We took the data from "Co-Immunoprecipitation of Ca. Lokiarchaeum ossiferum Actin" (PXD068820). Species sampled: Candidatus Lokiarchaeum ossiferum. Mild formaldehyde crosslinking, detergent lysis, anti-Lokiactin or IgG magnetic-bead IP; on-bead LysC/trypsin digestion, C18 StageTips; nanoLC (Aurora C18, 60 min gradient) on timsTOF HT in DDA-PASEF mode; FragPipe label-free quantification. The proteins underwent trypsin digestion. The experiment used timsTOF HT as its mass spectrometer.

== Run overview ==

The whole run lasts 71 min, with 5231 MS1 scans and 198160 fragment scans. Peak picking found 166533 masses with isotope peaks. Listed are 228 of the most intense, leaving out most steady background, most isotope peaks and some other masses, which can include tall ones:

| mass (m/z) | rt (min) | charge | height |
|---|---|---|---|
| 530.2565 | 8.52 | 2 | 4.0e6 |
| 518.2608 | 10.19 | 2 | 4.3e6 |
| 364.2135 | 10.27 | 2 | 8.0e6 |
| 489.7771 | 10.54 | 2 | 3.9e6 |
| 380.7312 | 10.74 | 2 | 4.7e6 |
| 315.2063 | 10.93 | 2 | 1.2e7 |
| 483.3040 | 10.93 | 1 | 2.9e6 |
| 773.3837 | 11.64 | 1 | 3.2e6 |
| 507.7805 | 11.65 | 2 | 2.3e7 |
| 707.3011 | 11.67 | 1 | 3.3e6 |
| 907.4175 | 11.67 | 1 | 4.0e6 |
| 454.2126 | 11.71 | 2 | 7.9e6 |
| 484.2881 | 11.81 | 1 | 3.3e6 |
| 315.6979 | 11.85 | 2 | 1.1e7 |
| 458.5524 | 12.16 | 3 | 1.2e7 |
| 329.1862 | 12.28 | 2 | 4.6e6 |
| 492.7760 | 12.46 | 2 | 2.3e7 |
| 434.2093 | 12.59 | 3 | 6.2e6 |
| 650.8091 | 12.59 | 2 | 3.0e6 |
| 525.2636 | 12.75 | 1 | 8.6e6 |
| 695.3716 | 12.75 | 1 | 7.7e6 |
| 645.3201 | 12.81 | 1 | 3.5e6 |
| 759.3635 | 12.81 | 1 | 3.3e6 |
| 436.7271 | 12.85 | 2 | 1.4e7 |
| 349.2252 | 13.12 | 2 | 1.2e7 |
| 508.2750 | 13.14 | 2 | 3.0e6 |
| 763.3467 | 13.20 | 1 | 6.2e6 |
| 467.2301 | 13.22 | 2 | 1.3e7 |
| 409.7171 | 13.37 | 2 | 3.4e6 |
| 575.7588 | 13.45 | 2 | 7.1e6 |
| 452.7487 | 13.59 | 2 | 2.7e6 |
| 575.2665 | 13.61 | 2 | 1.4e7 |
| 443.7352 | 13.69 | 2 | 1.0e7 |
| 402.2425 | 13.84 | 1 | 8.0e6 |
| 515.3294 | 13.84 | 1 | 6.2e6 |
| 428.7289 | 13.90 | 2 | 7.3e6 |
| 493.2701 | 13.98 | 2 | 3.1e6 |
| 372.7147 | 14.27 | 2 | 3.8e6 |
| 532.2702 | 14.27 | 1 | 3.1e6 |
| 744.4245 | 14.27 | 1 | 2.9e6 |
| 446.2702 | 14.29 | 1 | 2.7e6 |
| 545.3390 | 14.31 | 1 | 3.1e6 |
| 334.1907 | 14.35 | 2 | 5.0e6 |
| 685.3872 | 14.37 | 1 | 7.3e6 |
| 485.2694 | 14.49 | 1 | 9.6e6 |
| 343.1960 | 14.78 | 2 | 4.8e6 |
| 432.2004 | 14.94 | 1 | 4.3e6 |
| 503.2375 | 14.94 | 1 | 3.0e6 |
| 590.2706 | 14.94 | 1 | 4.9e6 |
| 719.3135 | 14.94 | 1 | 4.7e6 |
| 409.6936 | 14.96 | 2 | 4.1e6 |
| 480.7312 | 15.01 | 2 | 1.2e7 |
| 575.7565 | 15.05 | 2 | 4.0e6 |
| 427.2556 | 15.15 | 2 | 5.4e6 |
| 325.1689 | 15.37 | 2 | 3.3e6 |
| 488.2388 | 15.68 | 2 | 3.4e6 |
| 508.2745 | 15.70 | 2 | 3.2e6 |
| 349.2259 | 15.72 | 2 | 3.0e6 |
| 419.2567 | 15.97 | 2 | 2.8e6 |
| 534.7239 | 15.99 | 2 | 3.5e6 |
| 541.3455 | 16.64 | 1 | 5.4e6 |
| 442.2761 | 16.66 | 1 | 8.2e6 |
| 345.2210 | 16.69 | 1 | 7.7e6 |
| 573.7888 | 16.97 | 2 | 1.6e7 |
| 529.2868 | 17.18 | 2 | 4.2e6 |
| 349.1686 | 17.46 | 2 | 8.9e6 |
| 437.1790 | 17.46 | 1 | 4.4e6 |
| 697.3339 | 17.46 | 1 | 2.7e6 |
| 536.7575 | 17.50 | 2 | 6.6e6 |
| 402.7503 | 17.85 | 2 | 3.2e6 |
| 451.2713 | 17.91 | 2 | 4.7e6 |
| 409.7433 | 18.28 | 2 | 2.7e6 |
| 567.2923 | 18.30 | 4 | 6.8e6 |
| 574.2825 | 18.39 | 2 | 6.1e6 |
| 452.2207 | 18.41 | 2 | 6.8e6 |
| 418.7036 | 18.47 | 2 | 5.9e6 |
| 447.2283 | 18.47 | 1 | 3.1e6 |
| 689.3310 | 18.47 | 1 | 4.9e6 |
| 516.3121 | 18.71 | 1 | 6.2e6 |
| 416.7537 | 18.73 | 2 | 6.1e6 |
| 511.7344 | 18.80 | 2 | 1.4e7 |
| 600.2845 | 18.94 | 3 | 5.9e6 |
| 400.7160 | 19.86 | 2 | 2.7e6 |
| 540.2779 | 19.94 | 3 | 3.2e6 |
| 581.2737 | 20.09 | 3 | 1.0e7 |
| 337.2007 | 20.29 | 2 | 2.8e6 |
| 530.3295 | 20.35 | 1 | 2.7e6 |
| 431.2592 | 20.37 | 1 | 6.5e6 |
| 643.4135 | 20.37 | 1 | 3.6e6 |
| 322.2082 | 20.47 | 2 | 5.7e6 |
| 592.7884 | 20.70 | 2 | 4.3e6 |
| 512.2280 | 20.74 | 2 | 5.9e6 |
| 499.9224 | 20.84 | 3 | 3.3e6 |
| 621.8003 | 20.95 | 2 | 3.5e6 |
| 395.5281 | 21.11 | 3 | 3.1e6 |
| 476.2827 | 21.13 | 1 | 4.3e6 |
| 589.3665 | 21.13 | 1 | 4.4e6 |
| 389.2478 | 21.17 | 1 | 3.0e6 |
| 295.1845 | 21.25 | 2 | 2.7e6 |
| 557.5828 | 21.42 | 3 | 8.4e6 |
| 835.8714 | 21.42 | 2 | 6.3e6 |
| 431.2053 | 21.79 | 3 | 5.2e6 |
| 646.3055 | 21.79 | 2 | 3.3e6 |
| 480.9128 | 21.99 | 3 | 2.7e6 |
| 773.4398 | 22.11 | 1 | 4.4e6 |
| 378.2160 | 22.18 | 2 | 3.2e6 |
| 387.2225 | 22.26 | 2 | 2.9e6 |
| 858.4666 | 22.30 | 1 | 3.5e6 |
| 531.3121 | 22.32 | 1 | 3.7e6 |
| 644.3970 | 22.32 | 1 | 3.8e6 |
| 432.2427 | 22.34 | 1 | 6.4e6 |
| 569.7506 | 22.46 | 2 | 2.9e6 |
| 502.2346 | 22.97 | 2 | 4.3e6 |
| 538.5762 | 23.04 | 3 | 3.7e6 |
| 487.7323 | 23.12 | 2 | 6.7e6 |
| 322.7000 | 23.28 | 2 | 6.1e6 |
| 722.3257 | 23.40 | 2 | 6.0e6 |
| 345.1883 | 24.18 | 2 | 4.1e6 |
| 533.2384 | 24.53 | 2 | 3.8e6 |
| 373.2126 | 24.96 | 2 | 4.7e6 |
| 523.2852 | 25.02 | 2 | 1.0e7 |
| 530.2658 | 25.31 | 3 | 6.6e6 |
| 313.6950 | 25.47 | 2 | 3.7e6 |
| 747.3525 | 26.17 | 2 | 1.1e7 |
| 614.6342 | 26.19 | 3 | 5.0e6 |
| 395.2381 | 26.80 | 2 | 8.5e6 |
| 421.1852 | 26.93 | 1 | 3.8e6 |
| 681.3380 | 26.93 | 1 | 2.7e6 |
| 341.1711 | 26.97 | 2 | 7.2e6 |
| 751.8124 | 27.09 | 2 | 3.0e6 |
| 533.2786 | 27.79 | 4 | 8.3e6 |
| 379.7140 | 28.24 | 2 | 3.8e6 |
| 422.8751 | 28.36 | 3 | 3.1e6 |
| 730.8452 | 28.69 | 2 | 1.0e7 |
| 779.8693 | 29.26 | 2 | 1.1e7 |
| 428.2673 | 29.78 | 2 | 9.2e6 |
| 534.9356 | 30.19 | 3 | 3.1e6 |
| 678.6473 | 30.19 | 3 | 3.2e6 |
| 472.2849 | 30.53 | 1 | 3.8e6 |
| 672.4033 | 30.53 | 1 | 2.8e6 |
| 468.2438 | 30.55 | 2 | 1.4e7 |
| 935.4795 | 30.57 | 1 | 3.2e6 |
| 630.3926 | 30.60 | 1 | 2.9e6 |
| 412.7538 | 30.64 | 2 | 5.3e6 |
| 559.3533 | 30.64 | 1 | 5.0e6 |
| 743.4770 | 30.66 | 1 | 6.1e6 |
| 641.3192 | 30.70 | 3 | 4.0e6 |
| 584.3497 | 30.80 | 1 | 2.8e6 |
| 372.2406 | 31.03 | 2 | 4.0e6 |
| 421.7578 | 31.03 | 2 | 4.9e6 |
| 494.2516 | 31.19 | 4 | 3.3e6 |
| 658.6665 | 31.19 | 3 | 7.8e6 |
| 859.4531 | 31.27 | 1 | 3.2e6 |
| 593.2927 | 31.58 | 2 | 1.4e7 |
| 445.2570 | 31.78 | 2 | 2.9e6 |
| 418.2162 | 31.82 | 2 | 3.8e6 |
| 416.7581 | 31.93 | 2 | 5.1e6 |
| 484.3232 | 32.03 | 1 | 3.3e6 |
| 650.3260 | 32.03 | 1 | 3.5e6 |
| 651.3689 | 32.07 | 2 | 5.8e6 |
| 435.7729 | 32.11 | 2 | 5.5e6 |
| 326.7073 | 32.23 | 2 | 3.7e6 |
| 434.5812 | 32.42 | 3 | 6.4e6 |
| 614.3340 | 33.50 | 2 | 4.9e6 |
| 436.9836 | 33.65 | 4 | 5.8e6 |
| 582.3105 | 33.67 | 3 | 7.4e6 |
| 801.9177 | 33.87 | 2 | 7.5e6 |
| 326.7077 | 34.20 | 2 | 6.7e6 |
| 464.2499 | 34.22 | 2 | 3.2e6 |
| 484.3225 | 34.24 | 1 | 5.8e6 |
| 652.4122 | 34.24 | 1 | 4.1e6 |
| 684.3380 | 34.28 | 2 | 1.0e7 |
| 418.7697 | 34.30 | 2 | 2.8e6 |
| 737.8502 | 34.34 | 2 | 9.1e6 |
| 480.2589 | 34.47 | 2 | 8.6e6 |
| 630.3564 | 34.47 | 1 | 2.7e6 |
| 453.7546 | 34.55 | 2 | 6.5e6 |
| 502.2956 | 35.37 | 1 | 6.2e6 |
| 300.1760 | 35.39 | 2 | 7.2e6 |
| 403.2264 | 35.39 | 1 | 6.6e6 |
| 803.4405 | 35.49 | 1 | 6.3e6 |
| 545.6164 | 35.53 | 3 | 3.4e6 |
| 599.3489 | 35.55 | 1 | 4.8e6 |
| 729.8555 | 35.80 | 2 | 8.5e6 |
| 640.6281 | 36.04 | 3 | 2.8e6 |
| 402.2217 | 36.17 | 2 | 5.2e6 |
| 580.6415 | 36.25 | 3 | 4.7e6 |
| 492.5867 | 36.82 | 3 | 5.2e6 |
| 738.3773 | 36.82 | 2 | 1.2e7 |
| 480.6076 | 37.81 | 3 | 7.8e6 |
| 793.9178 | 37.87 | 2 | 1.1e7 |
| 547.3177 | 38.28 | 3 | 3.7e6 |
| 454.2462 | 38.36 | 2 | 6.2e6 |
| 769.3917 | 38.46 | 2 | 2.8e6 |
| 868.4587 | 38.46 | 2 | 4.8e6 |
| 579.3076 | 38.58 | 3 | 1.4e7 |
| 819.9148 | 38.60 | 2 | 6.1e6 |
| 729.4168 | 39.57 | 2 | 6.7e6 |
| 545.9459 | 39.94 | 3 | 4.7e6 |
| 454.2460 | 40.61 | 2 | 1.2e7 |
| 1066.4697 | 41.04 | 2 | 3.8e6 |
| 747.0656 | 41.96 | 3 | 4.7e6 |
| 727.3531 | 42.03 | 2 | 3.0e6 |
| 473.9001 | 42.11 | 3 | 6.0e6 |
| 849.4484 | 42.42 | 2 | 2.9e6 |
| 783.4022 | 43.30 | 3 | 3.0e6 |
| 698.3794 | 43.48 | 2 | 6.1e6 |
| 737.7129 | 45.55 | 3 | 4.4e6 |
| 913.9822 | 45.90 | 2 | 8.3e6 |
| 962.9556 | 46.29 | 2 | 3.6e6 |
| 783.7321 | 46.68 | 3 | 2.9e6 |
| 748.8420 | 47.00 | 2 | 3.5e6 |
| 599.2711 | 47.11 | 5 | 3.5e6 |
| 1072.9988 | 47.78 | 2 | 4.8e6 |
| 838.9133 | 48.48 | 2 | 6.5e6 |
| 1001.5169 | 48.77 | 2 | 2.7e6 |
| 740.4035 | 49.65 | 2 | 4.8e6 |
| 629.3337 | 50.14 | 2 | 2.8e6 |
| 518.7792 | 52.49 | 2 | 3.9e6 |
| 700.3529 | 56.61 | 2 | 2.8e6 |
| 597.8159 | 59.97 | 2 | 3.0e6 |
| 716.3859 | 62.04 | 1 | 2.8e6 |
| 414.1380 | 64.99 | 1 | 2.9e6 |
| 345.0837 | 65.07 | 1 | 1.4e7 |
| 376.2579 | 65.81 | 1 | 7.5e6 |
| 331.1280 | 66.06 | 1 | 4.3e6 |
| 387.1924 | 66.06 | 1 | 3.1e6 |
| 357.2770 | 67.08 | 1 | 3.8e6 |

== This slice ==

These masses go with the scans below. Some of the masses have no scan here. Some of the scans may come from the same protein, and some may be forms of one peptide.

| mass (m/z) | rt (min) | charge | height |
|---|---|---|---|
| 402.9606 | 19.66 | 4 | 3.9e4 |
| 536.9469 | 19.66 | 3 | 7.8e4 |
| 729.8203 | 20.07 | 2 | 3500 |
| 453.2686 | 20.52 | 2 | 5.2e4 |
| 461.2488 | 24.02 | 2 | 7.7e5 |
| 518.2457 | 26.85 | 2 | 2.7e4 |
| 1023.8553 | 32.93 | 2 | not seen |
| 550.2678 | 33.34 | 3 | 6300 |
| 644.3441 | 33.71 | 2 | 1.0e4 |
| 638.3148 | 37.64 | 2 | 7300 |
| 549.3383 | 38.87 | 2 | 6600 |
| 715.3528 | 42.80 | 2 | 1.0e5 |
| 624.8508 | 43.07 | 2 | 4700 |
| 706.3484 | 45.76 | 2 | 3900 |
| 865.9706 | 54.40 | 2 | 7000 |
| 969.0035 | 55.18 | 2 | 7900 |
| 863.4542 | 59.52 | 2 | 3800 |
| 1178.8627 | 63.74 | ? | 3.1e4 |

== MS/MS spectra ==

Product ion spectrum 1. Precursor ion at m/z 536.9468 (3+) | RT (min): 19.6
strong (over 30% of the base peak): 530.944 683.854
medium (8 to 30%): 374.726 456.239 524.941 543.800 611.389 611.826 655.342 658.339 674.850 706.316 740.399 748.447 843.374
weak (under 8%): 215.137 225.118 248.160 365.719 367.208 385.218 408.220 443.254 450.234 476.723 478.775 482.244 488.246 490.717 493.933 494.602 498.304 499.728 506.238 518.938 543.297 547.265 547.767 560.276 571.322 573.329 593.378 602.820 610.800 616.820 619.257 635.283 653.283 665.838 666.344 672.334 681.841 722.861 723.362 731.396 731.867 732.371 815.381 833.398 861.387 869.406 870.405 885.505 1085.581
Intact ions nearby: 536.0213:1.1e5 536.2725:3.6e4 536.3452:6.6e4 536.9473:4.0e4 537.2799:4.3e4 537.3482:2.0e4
Ranked matches: {"ELGSHEAHHLLHTK": "99%"}
Source protein: NAD(P)H-quinone oxidoreductase subunit I, chloroplastic (NEF87_001209, A0ABY6HR14)
Annotated peaks: 215.137 -> a2+, 248.160 -> y2+, 365.719 -> y6-H2O++, 367.208 -> y3-H2O+, 374.726 -> y6++, 385.218 -> y3+, 443.254 -> y7++, 456.239 -> y12+++, 478.775 -> y8++, 490.717 -> b9-H2O++, 493.933 -> y13+++, 498.304 -> y4+, 499.728 -> b9++, 506.238 -> b5-H2O+, 530.944 -> parent-H2O+++, 543.297 -> y9++, 543.800 -> y9++ 13C, 547.265 -> b10-H2O++, 547.767 -> b10-H2O++ 13C, 593.378 -> y5-H2O+, 602.820 -> y10-H2O++, 611.389 -> y5+, 611.826 -> y10++, 635.283 -> b6-H2O+, 653.283 -> b6+, 655.342 -> y11++, 672.334 -> b12-H2O++, 674.850 -> y12-H2O++, 683.854 -> y12++, 706.316 -> b7-H2O+, 722.861 -> b13-H2O++, 723.362 -> b13-H2O++ 13C, 731.396 -> y13-H2O++, 731.867 -> b13++, 732.371 -> b13++ 13C, 740.399 -> y13++, 748.447 -> y6+, 843.374 -> b8-H2O+, 861.387 -> b8+, 885.505 -> y7+, 1085.581 -> y9+

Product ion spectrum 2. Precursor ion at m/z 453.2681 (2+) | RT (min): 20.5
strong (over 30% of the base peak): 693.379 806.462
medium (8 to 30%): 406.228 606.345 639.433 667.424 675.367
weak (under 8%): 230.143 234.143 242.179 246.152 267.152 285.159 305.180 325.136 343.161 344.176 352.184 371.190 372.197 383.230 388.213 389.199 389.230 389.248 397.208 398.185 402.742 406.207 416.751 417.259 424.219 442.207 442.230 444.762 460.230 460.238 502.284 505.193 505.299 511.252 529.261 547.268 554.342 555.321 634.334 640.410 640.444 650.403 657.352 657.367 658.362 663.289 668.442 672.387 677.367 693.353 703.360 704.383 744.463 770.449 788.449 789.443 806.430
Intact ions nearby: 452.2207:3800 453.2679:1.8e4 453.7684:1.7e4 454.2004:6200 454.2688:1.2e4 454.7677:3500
Ranked matches: {"VLSTVTASK": "99%"}
Source protein: 50S ribosomal protein L18Ae (NEF87_001166, A0ABY6HQP1)
Annotated peaks: 234.143 -> y2+, 305.180 -> y3+, 383.230 -> b4-H2O+, 388.213 -> y4-H2O+, 389.199 -> y4-NH3+, 406.228 -> y4+, 444.762 -> parent-NH3++, 505.299 -> y5+, 606.345 -> y6+, 672.387 -> b7+, 675.367 -> y7-H2O+, 693.379 -> y7+, 788.449 -> y8-H2O+, 789.443 -> y8-NH3+, 806.462 -> y8+

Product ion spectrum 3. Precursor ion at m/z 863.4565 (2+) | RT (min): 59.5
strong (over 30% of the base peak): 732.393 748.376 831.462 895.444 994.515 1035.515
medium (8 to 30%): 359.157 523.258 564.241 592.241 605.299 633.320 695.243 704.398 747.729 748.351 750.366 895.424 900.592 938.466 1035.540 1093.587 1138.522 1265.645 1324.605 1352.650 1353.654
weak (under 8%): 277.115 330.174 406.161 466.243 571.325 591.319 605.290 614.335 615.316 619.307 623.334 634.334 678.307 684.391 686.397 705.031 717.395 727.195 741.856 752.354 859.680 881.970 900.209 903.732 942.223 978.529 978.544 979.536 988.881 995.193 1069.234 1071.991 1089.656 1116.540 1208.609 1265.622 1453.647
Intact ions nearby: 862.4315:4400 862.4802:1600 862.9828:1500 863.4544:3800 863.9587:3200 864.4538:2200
Ranked matches: {"LLFSGDVVFPQGSFGR": "99%"}
Source protein: Hydroxyacylglutathione hydrolase (NEF87_003774, A0ABY6HYG8)
Annotated peaks: 359.157 -> internal-SGDV, 466.243 -> y4+, 523.258 -> y5+, 615.316 -> b6-H2O+, 633.320 -> b6+, 704.398 -> a7+, 732.393 -> b7+, 741.856 -> y14-NH3++, 748.376 -> y7+, 750.366 -> y14++, 831.462 -> b8+, 895.444 -> y8+, 978.529 -> b9+, 979.536 -> b9+ 13C, 994.515 -> y9+, 1093.587 -> y10+, 1208.609 -> y11+, 1265.622 -> y12+, 1352.650 -> y13+, 1353.654 -> y13+ 13C

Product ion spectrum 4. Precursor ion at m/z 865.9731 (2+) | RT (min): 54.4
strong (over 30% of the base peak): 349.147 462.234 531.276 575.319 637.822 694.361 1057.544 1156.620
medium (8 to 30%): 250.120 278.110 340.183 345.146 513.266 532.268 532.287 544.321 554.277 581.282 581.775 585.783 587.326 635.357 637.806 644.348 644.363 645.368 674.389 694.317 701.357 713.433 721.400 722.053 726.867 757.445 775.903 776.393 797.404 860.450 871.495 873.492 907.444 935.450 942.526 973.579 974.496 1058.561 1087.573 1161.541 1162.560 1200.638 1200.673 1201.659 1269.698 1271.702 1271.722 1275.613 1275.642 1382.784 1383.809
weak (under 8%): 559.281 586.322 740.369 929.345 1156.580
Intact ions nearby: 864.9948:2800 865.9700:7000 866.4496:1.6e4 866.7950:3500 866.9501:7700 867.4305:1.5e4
Ranked matches: {"NYAIIVDANLLPTEGK": "99%"}
Source protein: Metallo-beta-lactamase domain-containing protein (NEF87_003180, A0ABY6HTY6)
Annotated peaks: 250.120 -> a2+, 278.110 -> b2+, 349.147 -> b3+, 462.234 -> b4+, 513.266 -> y5-H2O+, 531.276 -> y5+, 575.319 -> b5+, 635.357 -> y12++, 644.363 -> y6+, 674.389 -> b6+, 757.445 -> y7+, 860.450 -> b8+, 871.495 -> y8+, 942.526 -> y9+, 974.496 -> b9+, 1057.544 -> y10+, 1087.573 -> b10+, 1156.620 -> y11+, 1200.673 -> b11+, 1269.698 -> y12+, 1382.784 -> y13+

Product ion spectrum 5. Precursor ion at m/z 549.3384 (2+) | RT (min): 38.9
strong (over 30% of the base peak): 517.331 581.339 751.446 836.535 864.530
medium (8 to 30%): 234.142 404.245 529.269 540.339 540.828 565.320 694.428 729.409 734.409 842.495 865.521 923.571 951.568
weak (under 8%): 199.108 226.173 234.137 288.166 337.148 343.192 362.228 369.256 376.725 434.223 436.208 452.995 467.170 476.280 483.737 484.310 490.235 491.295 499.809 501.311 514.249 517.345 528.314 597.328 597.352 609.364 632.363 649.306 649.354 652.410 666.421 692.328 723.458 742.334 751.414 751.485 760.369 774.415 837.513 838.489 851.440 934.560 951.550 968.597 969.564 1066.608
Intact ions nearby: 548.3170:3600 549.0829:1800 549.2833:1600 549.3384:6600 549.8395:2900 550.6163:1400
Ranked matches: {"VRIPDLGISK": "99%"}
Source protein: Metallo-beta-lactamase domain-containing protein (NEF87_003180, A0ABY6HTY6)
Annotated peaks: 234.142 -> y2+, 369.256 -> b3+, 404.245 -> y4+, 476.280 -> b9++, 491.295 -> y9-NH3++, 499.809 -> y9++, 517.331 -> y5+, 540.339 -> parent-H2O++, 540.828 -> parent-NH3++, 581.339 -> b5+, 632.363 -> y6+, 694.428 -> b6+, 729.409 -> y7+, 734.409 -> b7-NH3+, 751.446 -> b7+, 836.535 -> a8+, 842.495 -> y8+, 864.530 -> b8+, 951.568 -> b9+

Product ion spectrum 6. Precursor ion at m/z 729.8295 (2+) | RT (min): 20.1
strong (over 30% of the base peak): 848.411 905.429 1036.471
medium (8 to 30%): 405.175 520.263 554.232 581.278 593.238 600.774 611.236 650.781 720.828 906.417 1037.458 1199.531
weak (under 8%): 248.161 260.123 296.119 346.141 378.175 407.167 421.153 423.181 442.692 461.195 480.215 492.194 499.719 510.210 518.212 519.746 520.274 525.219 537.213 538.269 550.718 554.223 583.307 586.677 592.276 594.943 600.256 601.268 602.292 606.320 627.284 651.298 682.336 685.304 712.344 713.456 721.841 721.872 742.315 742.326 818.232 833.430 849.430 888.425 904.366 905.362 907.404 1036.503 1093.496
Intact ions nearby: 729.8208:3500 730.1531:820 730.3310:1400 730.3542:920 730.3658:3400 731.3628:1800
Ranked matches: {"SATYMGPSGSGQSTK": "90%"}
Source protein: 2-hydroxy-3-oxopropionate reductase (NEF87_002909, A0ABY6HVN7)
Annotated peaks: 248.161 -> y2+, 260.123 -> b3+, 405.175 -> b4-H2O+, 423.181 -> b4+, 520.274 -> y5+, 554.232 -> b5+, 593.238 -> b6-H2O+, 720.828 -> parent-H2O++, 848.411 -> y9+, 905.429 -> y10+, 1036.471 -> y11+, 1199.531 -> y12+

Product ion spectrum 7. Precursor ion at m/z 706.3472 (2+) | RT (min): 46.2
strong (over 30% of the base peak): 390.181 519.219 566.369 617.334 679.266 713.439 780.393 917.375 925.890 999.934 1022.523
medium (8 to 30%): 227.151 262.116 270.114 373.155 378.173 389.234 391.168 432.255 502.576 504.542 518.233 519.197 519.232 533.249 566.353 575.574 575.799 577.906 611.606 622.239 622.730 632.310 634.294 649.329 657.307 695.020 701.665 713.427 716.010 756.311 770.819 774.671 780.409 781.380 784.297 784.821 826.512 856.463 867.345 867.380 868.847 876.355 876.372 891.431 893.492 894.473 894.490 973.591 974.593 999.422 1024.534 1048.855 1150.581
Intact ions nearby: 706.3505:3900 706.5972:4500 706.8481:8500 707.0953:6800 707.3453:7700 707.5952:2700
Ranked matches: {"NFQEIYPMIEK": "99%"}
Source protein: Metallo-beta-lactamase domain-containing protein (NEF87_003180, A0ABY6HTY6)
Annotated peaks: 262.116 -> b2+, 373.155 -> b3-NH3+, 389.234 -> y3+, 390.181 -> b3+, 519.219 -> b4+, 575.799 -> y9++, 617.334 -> y5+, 632.310 -> b5+, 649.329 -> y10++, 780.393 -> y6+, 893.492 -> y7+, 1022.523 -> y8+, 1150.581 -> y9+

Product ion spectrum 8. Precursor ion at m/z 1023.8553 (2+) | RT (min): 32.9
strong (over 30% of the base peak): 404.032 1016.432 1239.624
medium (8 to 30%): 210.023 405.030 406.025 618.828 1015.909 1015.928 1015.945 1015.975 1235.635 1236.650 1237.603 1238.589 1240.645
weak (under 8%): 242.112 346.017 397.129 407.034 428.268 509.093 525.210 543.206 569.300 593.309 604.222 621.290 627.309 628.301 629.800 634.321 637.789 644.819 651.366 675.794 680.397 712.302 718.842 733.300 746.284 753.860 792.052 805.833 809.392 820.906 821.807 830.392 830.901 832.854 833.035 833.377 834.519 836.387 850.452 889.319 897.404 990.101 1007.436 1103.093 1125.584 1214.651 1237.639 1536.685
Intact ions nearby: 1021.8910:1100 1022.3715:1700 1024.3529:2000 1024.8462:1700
Ranked matches: not identified

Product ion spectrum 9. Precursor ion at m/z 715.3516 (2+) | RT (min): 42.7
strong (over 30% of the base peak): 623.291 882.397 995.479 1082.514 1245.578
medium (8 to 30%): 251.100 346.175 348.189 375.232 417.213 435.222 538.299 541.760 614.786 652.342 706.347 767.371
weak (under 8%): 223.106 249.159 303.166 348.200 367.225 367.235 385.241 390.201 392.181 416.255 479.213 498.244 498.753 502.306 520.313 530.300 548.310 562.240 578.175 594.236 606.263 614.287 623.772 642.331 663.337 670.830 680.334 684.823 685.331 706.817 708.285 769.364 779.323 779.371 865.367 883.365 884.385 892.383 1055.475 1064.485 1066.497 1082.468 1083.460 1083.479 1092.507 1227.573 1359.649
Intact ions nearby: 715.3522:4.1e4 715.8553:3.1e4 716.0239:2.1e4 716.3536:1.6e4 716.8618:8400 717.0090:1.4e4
Ranked matches: {"ALYSLDDNYSIR": "99%"}
Source protein: NAD(P)H-quinone oxidoreductase subunit I, chloroplastic (NEF87_001209, A0ABY6HR14)
Annotated peaks: 348.189 -> b3+, 375.232 -> y3+, 417.213 -> b4-H2O+, 435.222 -> b4+, 479.213 -> internal-YSLD, 498.244 -> y8++, 520.313 -> a5+, 530.300 -> b5-H2O+, 538.299 -> y4+, 541.760 -> y9++, 548.310 -> b5+, 614.287 -> y10-H2O++, 614.786 -> y10-H2O++ 13C, 623.291 -> y10++, 652.342 -> y5+, 663.337 -> b6+, 670.830 -> y11-H2O++, 706.347 -> parent-H2O++, 767.371 -> y6+, 865.367 -> y7-NH3+, 882.397 -> y7+, 995.479 -> y8+, 1055.475 -> b9+, 1082.514 -> y9+, 1227.573 -> y10-H2O+, 1245.578 -> y10+

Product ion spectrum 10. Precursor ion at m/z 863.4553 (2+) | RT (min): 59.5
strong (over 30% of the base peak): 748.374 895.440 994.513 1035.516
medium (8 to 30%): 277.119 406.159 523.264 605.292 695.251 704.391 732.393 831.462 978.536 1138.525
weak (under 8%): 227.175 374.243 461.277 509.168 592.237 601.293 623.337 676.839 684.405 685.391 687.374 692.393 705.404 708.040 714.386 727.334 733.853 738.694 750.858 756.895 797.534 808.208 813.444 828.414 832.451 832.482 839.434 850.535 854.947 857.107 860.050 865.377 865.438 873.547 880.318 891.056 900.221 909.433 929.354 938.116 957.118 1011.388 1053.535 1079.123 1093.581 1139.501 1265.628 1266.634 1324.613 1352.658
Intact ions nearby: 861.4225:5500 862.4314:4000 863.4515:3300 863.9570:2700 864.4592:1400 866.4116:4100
The same precursor as scan 3 and at about the same time. The peaks in common include scan 3's b9+, y5+, y7+, y8+, y9+, y10+, y12+ and y13+.
Ranked matches: {"LLFSGDVVFPQGSFGR": "99%"}
Source protein: Hydroxyacylglutathione hydrolase (NEF87_003774, A0ABY6HYG8)
Annotated peaks: 227.175 -> b2+, 374.243 -> b3+, 461.277 -> b4+, 523.264 -> y5+, 676.839 -> y13++, 714.386 -> b7-H2O+, 732.393 -> b7+, 748.374 -> y7+, 813.444 -> b8-H2O+, 831.462 -> b8+, 854.947 -> parent-NH3++, 895.440 -> y8+, 978.536 -> b9+, 994.513 -> y9+, 1093.581 -> y10+, 1265.628 -> y12+, 1266.634 -> y12+ 13C, 1352.658 -> y13+

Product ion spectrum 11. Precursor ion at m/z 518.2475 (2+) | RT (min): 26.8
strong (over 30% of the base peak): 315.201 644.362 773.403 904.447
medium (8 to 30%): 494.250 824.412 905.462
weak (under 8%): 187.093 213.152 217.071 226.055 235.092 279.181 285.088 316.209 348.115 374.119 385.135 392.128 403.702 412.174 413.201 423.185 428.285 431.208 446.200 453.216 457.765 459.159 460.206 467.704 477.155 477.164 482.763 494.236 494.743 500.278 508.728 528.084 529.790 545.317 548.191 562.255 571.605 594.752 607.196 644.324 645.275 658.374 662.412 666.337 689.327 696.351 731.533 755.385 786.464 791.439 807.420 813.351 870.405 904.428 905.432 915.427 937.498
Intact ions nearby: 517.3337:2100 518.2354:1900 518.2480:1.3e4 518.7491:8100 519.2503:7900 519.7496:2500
Ranked matches: {"MMESEIPAK": "99%"}
Source protein: Metallo-beta-lactamase domain-containing protein (NEF87_003180, A0ABY6HTY6)
Annotated peaks: 235.092 -> a2+, 315.201 -> y3+, 374.119 -> b3-H2O+, 392.128 -> b3+, 428.285 -> y4+, 477.164 -> internal-MESE, 644.362 -> y6+, 755.385 -> y7-H2O+, 773.403 -> y7+, 904.447 -> y8+

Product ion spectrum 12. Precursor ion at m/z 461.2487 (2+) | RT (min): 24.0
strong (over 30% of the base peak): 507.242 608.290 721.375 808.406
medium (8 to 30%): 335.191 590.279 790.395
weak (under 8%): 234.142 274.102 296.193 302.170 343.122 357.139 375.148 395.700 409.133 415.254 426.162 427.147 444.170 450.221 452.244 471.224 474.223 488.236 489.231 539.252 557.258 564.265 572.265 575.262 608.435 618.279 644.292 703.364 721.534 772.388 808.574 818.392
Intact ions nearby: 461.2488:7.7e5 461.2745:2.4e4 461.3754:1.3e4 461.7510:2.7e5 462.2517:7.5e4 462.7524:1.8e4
Ranked matches: {"ISITGDTSK": "75%", "something unlisted": "25%"}
Annotated peaks: 234.142 -> y2+, 274.102 -> internal-TGD, 296.193 -> b3-H2O+, 302.170 -> internal-SIT, 335.191 -> y3+, 395.700 -> y8-H2O++, 415.254 -> b4+, 450.221 -> y4+, 452.244 -> parent-H2O++, 489.231 -> y5-H2O+, 507.242 -> y5+, 590.279 -> y6-H2O+, 608.290 -> y6+, 703.364 -> y7-H2O+, 721.375 -> y7+, 790.395 -> y8-H2O+, 808.406 -> y8+

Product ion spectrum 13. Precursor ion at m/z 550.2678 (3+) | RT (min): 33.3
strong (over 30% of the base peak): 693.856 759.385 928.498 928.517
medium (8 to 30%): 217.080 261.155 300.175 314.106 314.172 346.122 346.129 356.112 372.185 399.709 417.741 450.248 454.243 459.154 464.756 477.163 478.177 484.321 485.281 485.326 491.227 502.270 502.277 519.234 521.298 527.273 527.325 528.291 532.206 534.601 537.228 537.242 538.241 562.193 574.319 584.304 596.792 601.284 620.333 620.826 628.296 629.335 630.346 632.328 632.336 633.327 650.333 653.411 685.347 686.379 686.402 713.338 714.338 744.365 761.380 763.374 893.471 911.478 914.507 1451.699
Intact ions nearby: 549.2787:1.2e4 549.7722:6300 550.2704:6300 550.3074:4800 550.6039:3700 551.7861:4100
Ranked matches: {"MMESEIPAKIEENK": "99%"}
Source protein: Metallo-beta-lactamase domain-containing protein (NEF87_003180, A0ABY6HTY6)
Annotated peaks: 261.155 -> y2+, 346.122 -> internal-ESE, 372.185 -> y3-H2O+, 464.756 -> y8++, 477.163 -> internal-MESE, 519.234 -> y4+, 521.298 -> y9++, 620.333 -> y11-H2O++, 620.826 -> y11-NH3++, 629.335 -> y11++, 632.328 -> y5+, 685.347 -> y12-NH3++, 693.856 -> y12++, 759.385 -> y13++, 911.478 -> y8-NH3+, 928.517 -> y8+

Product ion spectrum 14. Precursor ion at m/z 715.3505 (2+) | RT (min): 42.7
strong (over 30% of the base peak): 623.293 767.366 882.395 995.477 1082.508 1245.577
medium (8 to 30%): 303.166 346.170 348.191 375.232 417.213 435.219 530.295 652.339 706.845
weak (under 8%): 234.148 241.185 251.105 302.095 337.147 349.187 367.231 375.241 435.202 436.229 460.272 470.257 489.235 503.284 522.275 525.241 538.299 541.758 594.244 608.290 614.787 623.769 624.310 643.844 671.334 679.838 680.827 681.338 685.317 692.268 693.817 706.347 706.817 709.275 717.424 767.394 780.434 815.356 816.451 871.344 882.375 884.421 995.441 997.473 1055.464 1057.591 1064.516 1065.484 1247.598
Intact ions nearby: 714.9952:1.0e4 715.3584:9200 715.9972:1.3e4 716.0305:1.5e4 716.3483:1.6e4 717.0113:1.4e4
Same precursor as scan 9 and at about the same time. The peaks in common include scan 9's y5+, y6+, y7+, y8+, y9+, y9++, y10+ and y10++.
Ranked matches: {"ALYSLDDNYSIR": "99%"}
Source protein: NAD(P)H-quinone oxidoreductase subunit I, chloroplastic (NEF87_001209, A0ABY6HR14)
Annotated peaks: 348.191 -> b3+, 375.232 -> y3+, 417.213 -> b4-H2O+, 435.219 -> b4+, 489.235 -> y8-H2O++, 530.295 -> b5-H2O+, 538.299 -> y4+, 541.758 -> y9++, 623.293 -> y10++, 652.339 -> y5+, 679.838 -> y11++, 706.347 -> parent-H2O++, 706.845 -> parent-NH3++, 767.366 -> y6+, 882.395 -> y7+, 995.477 -> y8+, 1055.464 -> b9+, 1065.484 -> y9-NH3+, 1082.508 -> y9+, 1245.577 -> y10+

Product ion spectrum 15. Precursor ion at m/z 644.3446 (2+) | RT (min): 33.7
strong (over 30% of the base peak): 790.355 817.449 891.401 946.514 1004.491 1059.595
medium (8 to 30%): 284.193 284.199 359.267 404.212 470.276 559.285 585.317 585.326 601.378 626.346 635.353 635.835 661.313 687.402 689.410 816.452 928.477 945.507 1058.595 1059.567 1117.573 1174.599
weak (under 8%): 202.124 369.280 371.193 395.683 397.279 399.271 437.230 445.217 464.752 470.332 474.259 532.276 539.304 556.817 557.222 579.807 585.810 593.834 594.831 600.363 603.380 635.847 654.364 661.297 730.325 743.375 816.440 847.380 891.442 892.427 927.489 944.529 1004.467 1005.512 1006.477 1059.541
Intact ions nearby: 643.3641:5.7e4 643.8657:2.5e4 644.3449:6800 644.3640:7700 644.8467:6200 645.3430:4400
Ranked matches: {"IGLLTEEQQEK": "99%"}
Source protein: Small ribosomal subunit protein uS13 (rps13, A0ABY6I0N7)
Annotated peaks: 284.199 -> b3+, 395.683 -> y6++, 397.279 -> b4+, 404.212 -> y3+, 532.276 -> y4+, 559.285 -> y9++, 635.835 -> parent-NH3++, 661.313 -> y5+, 790.355 -> y6+, 891.401 -> y7+, 1004.491 -> y8+, 1117.573 -> y9+, 1174.599 -> y10+

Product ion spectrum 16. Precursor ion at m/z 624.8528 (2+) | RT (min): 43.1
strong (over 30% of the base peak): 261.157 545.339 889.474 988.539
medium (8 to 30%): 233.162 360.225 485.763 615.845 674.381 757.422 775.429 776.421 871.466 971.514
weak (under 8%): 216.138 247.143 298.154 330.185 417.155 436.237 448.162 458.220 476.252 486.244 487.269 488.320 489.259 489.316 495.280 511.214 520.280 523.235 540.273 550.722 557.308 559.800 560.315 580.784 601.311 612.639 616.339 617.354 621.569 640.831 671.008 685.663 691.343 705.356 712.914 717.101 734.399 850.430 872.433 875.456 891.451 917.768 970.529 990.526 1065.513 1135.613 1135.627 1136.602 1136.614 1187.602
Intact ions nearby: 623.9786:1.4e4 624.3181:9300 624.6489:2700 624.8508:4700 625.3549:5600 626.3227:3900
Ranked matches: {"IFVNTEGSILR": "99%"}
Source protein: TldD/PmbA family protein (NEF87_004482, A0ABY6HXE4)
Annotated peaks: 233.162 -> a2+, 247.143 -> internal-FV, 261.157 -> b2+, 360.225 -> b3+, 436.237 -> y8-H2O++, 485.763 -> y9-H2O++, 488.320 -> y4+, 545.339 -> y5+, 557.308 -> b5-H2O+, 559.800 -> y10-NH3++, 615.845 -> parent-H2O++, 616.339 -> parent-NH3++, 674.381 -> y6+, 757.422 -> y7-H2O+, 775.429 -> y7+, 871.466 -> y8-H2O+, 872.433 -> y8-NH3+, 889.474 -> y8+, 970.529 -> y9-H2O+, 971.514 -> y9-NH3+, 988.539 -> y9+, 1135.613 -> y10+, 1136.614 -> y10+ 13C

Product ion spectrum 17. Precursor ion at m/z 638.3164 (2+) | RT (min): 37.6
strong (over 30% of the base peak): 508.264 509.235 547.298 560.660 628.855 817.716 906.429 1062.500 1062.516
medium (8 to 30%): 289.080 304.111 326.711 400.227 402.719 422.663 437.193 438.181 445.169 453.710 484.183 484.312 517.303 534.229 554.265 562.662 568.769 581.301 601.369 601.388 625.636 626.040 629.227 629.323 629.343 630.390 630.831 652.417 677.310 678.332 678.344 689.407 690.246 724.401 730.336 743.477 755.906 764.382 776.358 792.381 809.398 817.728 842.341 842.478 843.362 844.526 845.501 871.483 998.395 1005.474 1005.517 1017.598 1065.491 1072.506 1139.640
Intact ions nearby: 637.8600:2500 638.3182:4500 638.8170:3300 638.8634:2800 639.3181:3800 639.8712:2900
Ranked matches: {"NVGVNNMFQPR": "99%"}
Source protein: Serine/threonine-protein kinase PknD (NEF87_001219, A0ABY6HN43)
Annotated peaks: 400.227 -> y3+, 453.710 -> y7++, 547.298 -> y4+, 581.301 -> y10++, 629.323 -> parent-H2O++, 678.344 -> y5+, 792.381 -> y6+, 906.429 -> y7+, 1005.474 -> y8+, 1062.516 -> y9+

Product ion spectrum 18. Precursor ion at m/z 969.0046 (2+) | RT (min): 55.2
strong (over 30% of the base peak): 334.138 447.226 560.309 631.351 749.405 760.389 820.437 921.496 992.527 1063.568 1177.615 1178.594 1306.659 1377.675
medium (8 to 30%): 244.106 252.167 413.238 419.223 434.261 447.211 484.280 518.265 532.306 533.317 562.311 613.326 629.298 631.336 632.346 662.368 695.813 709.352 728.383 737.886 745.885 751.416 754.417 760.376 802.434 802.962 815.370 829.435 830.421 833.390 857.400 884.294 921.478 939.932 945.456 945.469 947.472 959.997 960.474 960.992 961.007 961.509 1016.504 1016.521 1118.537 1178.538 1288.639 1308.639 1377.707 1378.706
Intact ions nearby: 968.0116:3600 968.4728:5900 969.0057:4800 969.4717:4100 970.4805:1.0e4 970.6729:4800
Ranked matches: {"FDALLAENAATASDILSSK": "99%"}
Source protein: PUA domain-containing protein (NEF87_004129, A0ABY6HWE2)
Annotated peaks: 334.138 -> b3+, 413.238 -> internal-DALL, 434.261 -> y4+, 447.226 -> b4+, 560.309 -> b5+, 613.326 -> b6-H2O+, 631.351 -> b6+, 662.368 -> y6+, 745.885 -> y15++, 749.405 -> y7+, 760.389 -> b7+, 802.434 -> y16++, 820.437 -> y8+, 829.435 -> y17-NH3++, 857.400 -> b8-NH3+, 921.496 -> y9+, 945.469 -> b9+, 959.997 -> parent-H2O++, 960.474 -> parent-NH3++, 992.527 -> y10+, 1016.504 -> b10+, 1063.568 -> y11+, 1177.615 -> y12+, 1288.639 -> y13-H2O+, 1306.659 -> y13+, 1377.675 -> y14+

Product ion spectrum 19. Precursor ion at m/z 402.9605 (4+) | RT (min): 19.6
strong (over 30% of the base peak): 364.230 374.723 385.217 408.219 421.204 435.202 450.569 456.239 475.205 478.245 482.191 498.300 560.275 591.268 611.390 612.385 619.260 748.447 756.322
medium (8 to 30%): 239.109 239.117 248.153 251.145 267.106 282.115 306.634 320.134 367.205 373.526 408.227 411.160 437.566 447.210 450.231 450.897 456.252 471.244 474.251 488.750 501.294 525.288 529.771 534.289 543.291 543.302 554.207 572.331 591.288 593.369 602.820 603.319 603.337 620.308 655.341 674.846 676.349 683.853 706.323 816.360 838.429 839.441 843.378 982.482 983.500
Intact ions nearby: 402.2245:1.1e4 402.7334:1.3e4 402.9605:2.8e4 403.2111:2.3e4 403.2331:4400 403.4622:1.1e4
Same neutral mass as scan 1, at another charge and at about the same time. Recurring here: that scan's y4+, y5+, y6+, y6++, y9++, y11++, y12++ and y12+++.
Ranked matches: {"ELGSHEAHHLLHTK": "99%"}
Source protein: NAD(P)H-quinone oxidoreductase subunit I, chloroplastic (NEF87_001209, A0ABY6HR14)
Annotated peaks: 367.205 -> y3-H2O+, 374.723 -> y6++, 385.217 -> y3+, 408.219 -> y10+++, 411.160 -> internal-GSHE, 456.239 -> y12+++, 475.205 -> internal-HEAH, 498.300 -> y4+, 501.294 -> internal-HHLL, 534.289 -> y9-H2O++, 543.291 -> y9++, 593.369 -> y5-H2O+, 602.820 -> y10-H2O++, 603.319 -> y10-NH3++, 611.390 -> y5+, 655.341 -> y11++, 674.846 -> y12-H2O++, 683.853 -> y12++, 706.323 -> b7-H2O+, 748.447 -> y6+, 843.378 -> b8-H2O+

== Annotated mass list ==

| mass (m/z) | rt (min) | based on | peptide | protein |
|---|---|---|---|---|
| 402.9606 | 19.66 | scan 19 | ELGSHEAHHLLHTK | NAD(P)H-quinone oxidoreductase subunit I, chloroplastic (A0ABY6HR14) |
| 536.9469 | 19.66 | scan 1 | ELGSHEAHHLLHTK | NAD(P)H-quinone oxidoreductase subunit I, chloroplastic (A0ABY6HR14) |
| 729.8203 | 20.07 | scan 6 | SATYMGPSGSGQSTK | 2-hydroxy-3-oxopropionate reductase (A0ABY6HVN7) |
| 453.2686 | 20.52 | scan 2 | VLSTVTASK | 50S ribosomal protein L18Ae (A0ABY6HQP1) |
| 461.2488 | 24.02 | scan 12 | ISITGDTSK (uncertain) | - |
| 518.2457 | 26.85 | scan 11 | MMESEIPAK | Metallo-beta-lactamase domain-containing protein (A0ABY6HTY6) |
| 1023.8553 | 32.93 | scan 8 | unlabelled | - |
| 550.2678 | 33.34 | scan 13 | MMESEIPAKIEENK | Metallo-beta-lactamase domain-containing protein (A0ABY6HTY6) |
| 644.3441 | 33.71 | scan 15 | IGLLTEEQQEK | rps13 |
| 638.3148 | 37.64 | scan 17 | NVGVNNMFQPR | Serine/threonine-protein kinase PknD (A0ABY6HN43) |
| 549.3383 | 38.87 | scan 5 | VRIPDLGISK | Metallo-beta-lactamase domain-containing protein (A0ABY6HTY6) |
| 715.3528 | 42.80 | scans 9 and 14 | ALYSLDDNYSIR | NAD(P)H-quinone oxidoreductase subunit I, chloroplastic (A0ABY6HR14) |
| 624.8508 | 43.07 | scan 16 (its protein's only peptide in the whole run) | IFVNTEGSILR | TldD/PmbA family protein (A0ABY6HXE4) (rests on one peptide) |
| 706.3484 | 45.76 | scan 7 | NFQEIYPMIEK | Metallo-beta-lactamase domain-containing protein (A0ABY6HTY6) |
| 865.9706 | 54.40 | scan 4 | NYAIIVDANLLPTEGK | Metallo-beta-lactamase domain-containing protein (A0ABY6HTY6) |
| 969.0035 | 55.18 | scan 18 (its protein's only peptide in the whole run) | FDALLAENAATASDILSSK | PUA domain-containing protein (A0ABY6HWE2) (rests on one peptide) |
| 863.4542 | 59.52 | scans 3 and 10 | LLFSGDVVFPQGSFGR | Hydroxyacylglutathione hydrolase (A0ABY6HYG8) |
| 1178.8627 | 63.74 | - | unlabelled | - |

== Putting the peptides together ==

- Scans 1, 9, 14 and 19: 2 peptides of NAD(P)H-quinone oxidoreductase subunit I, chloroplastic (NEF87_001209, A0ABY6HR14). These scans cover residues 527-538 and 556-569 of its 579 residues.
- Scans 4, 5, 7, 11 and 13: 5 peptides of Metallo-beta-lactamase domain-containing protein (NEF87_003180, A0ABY6HTY6). These scans cover residues 34-49, 96-109, 128-137 and 251-261 of its 283 residues.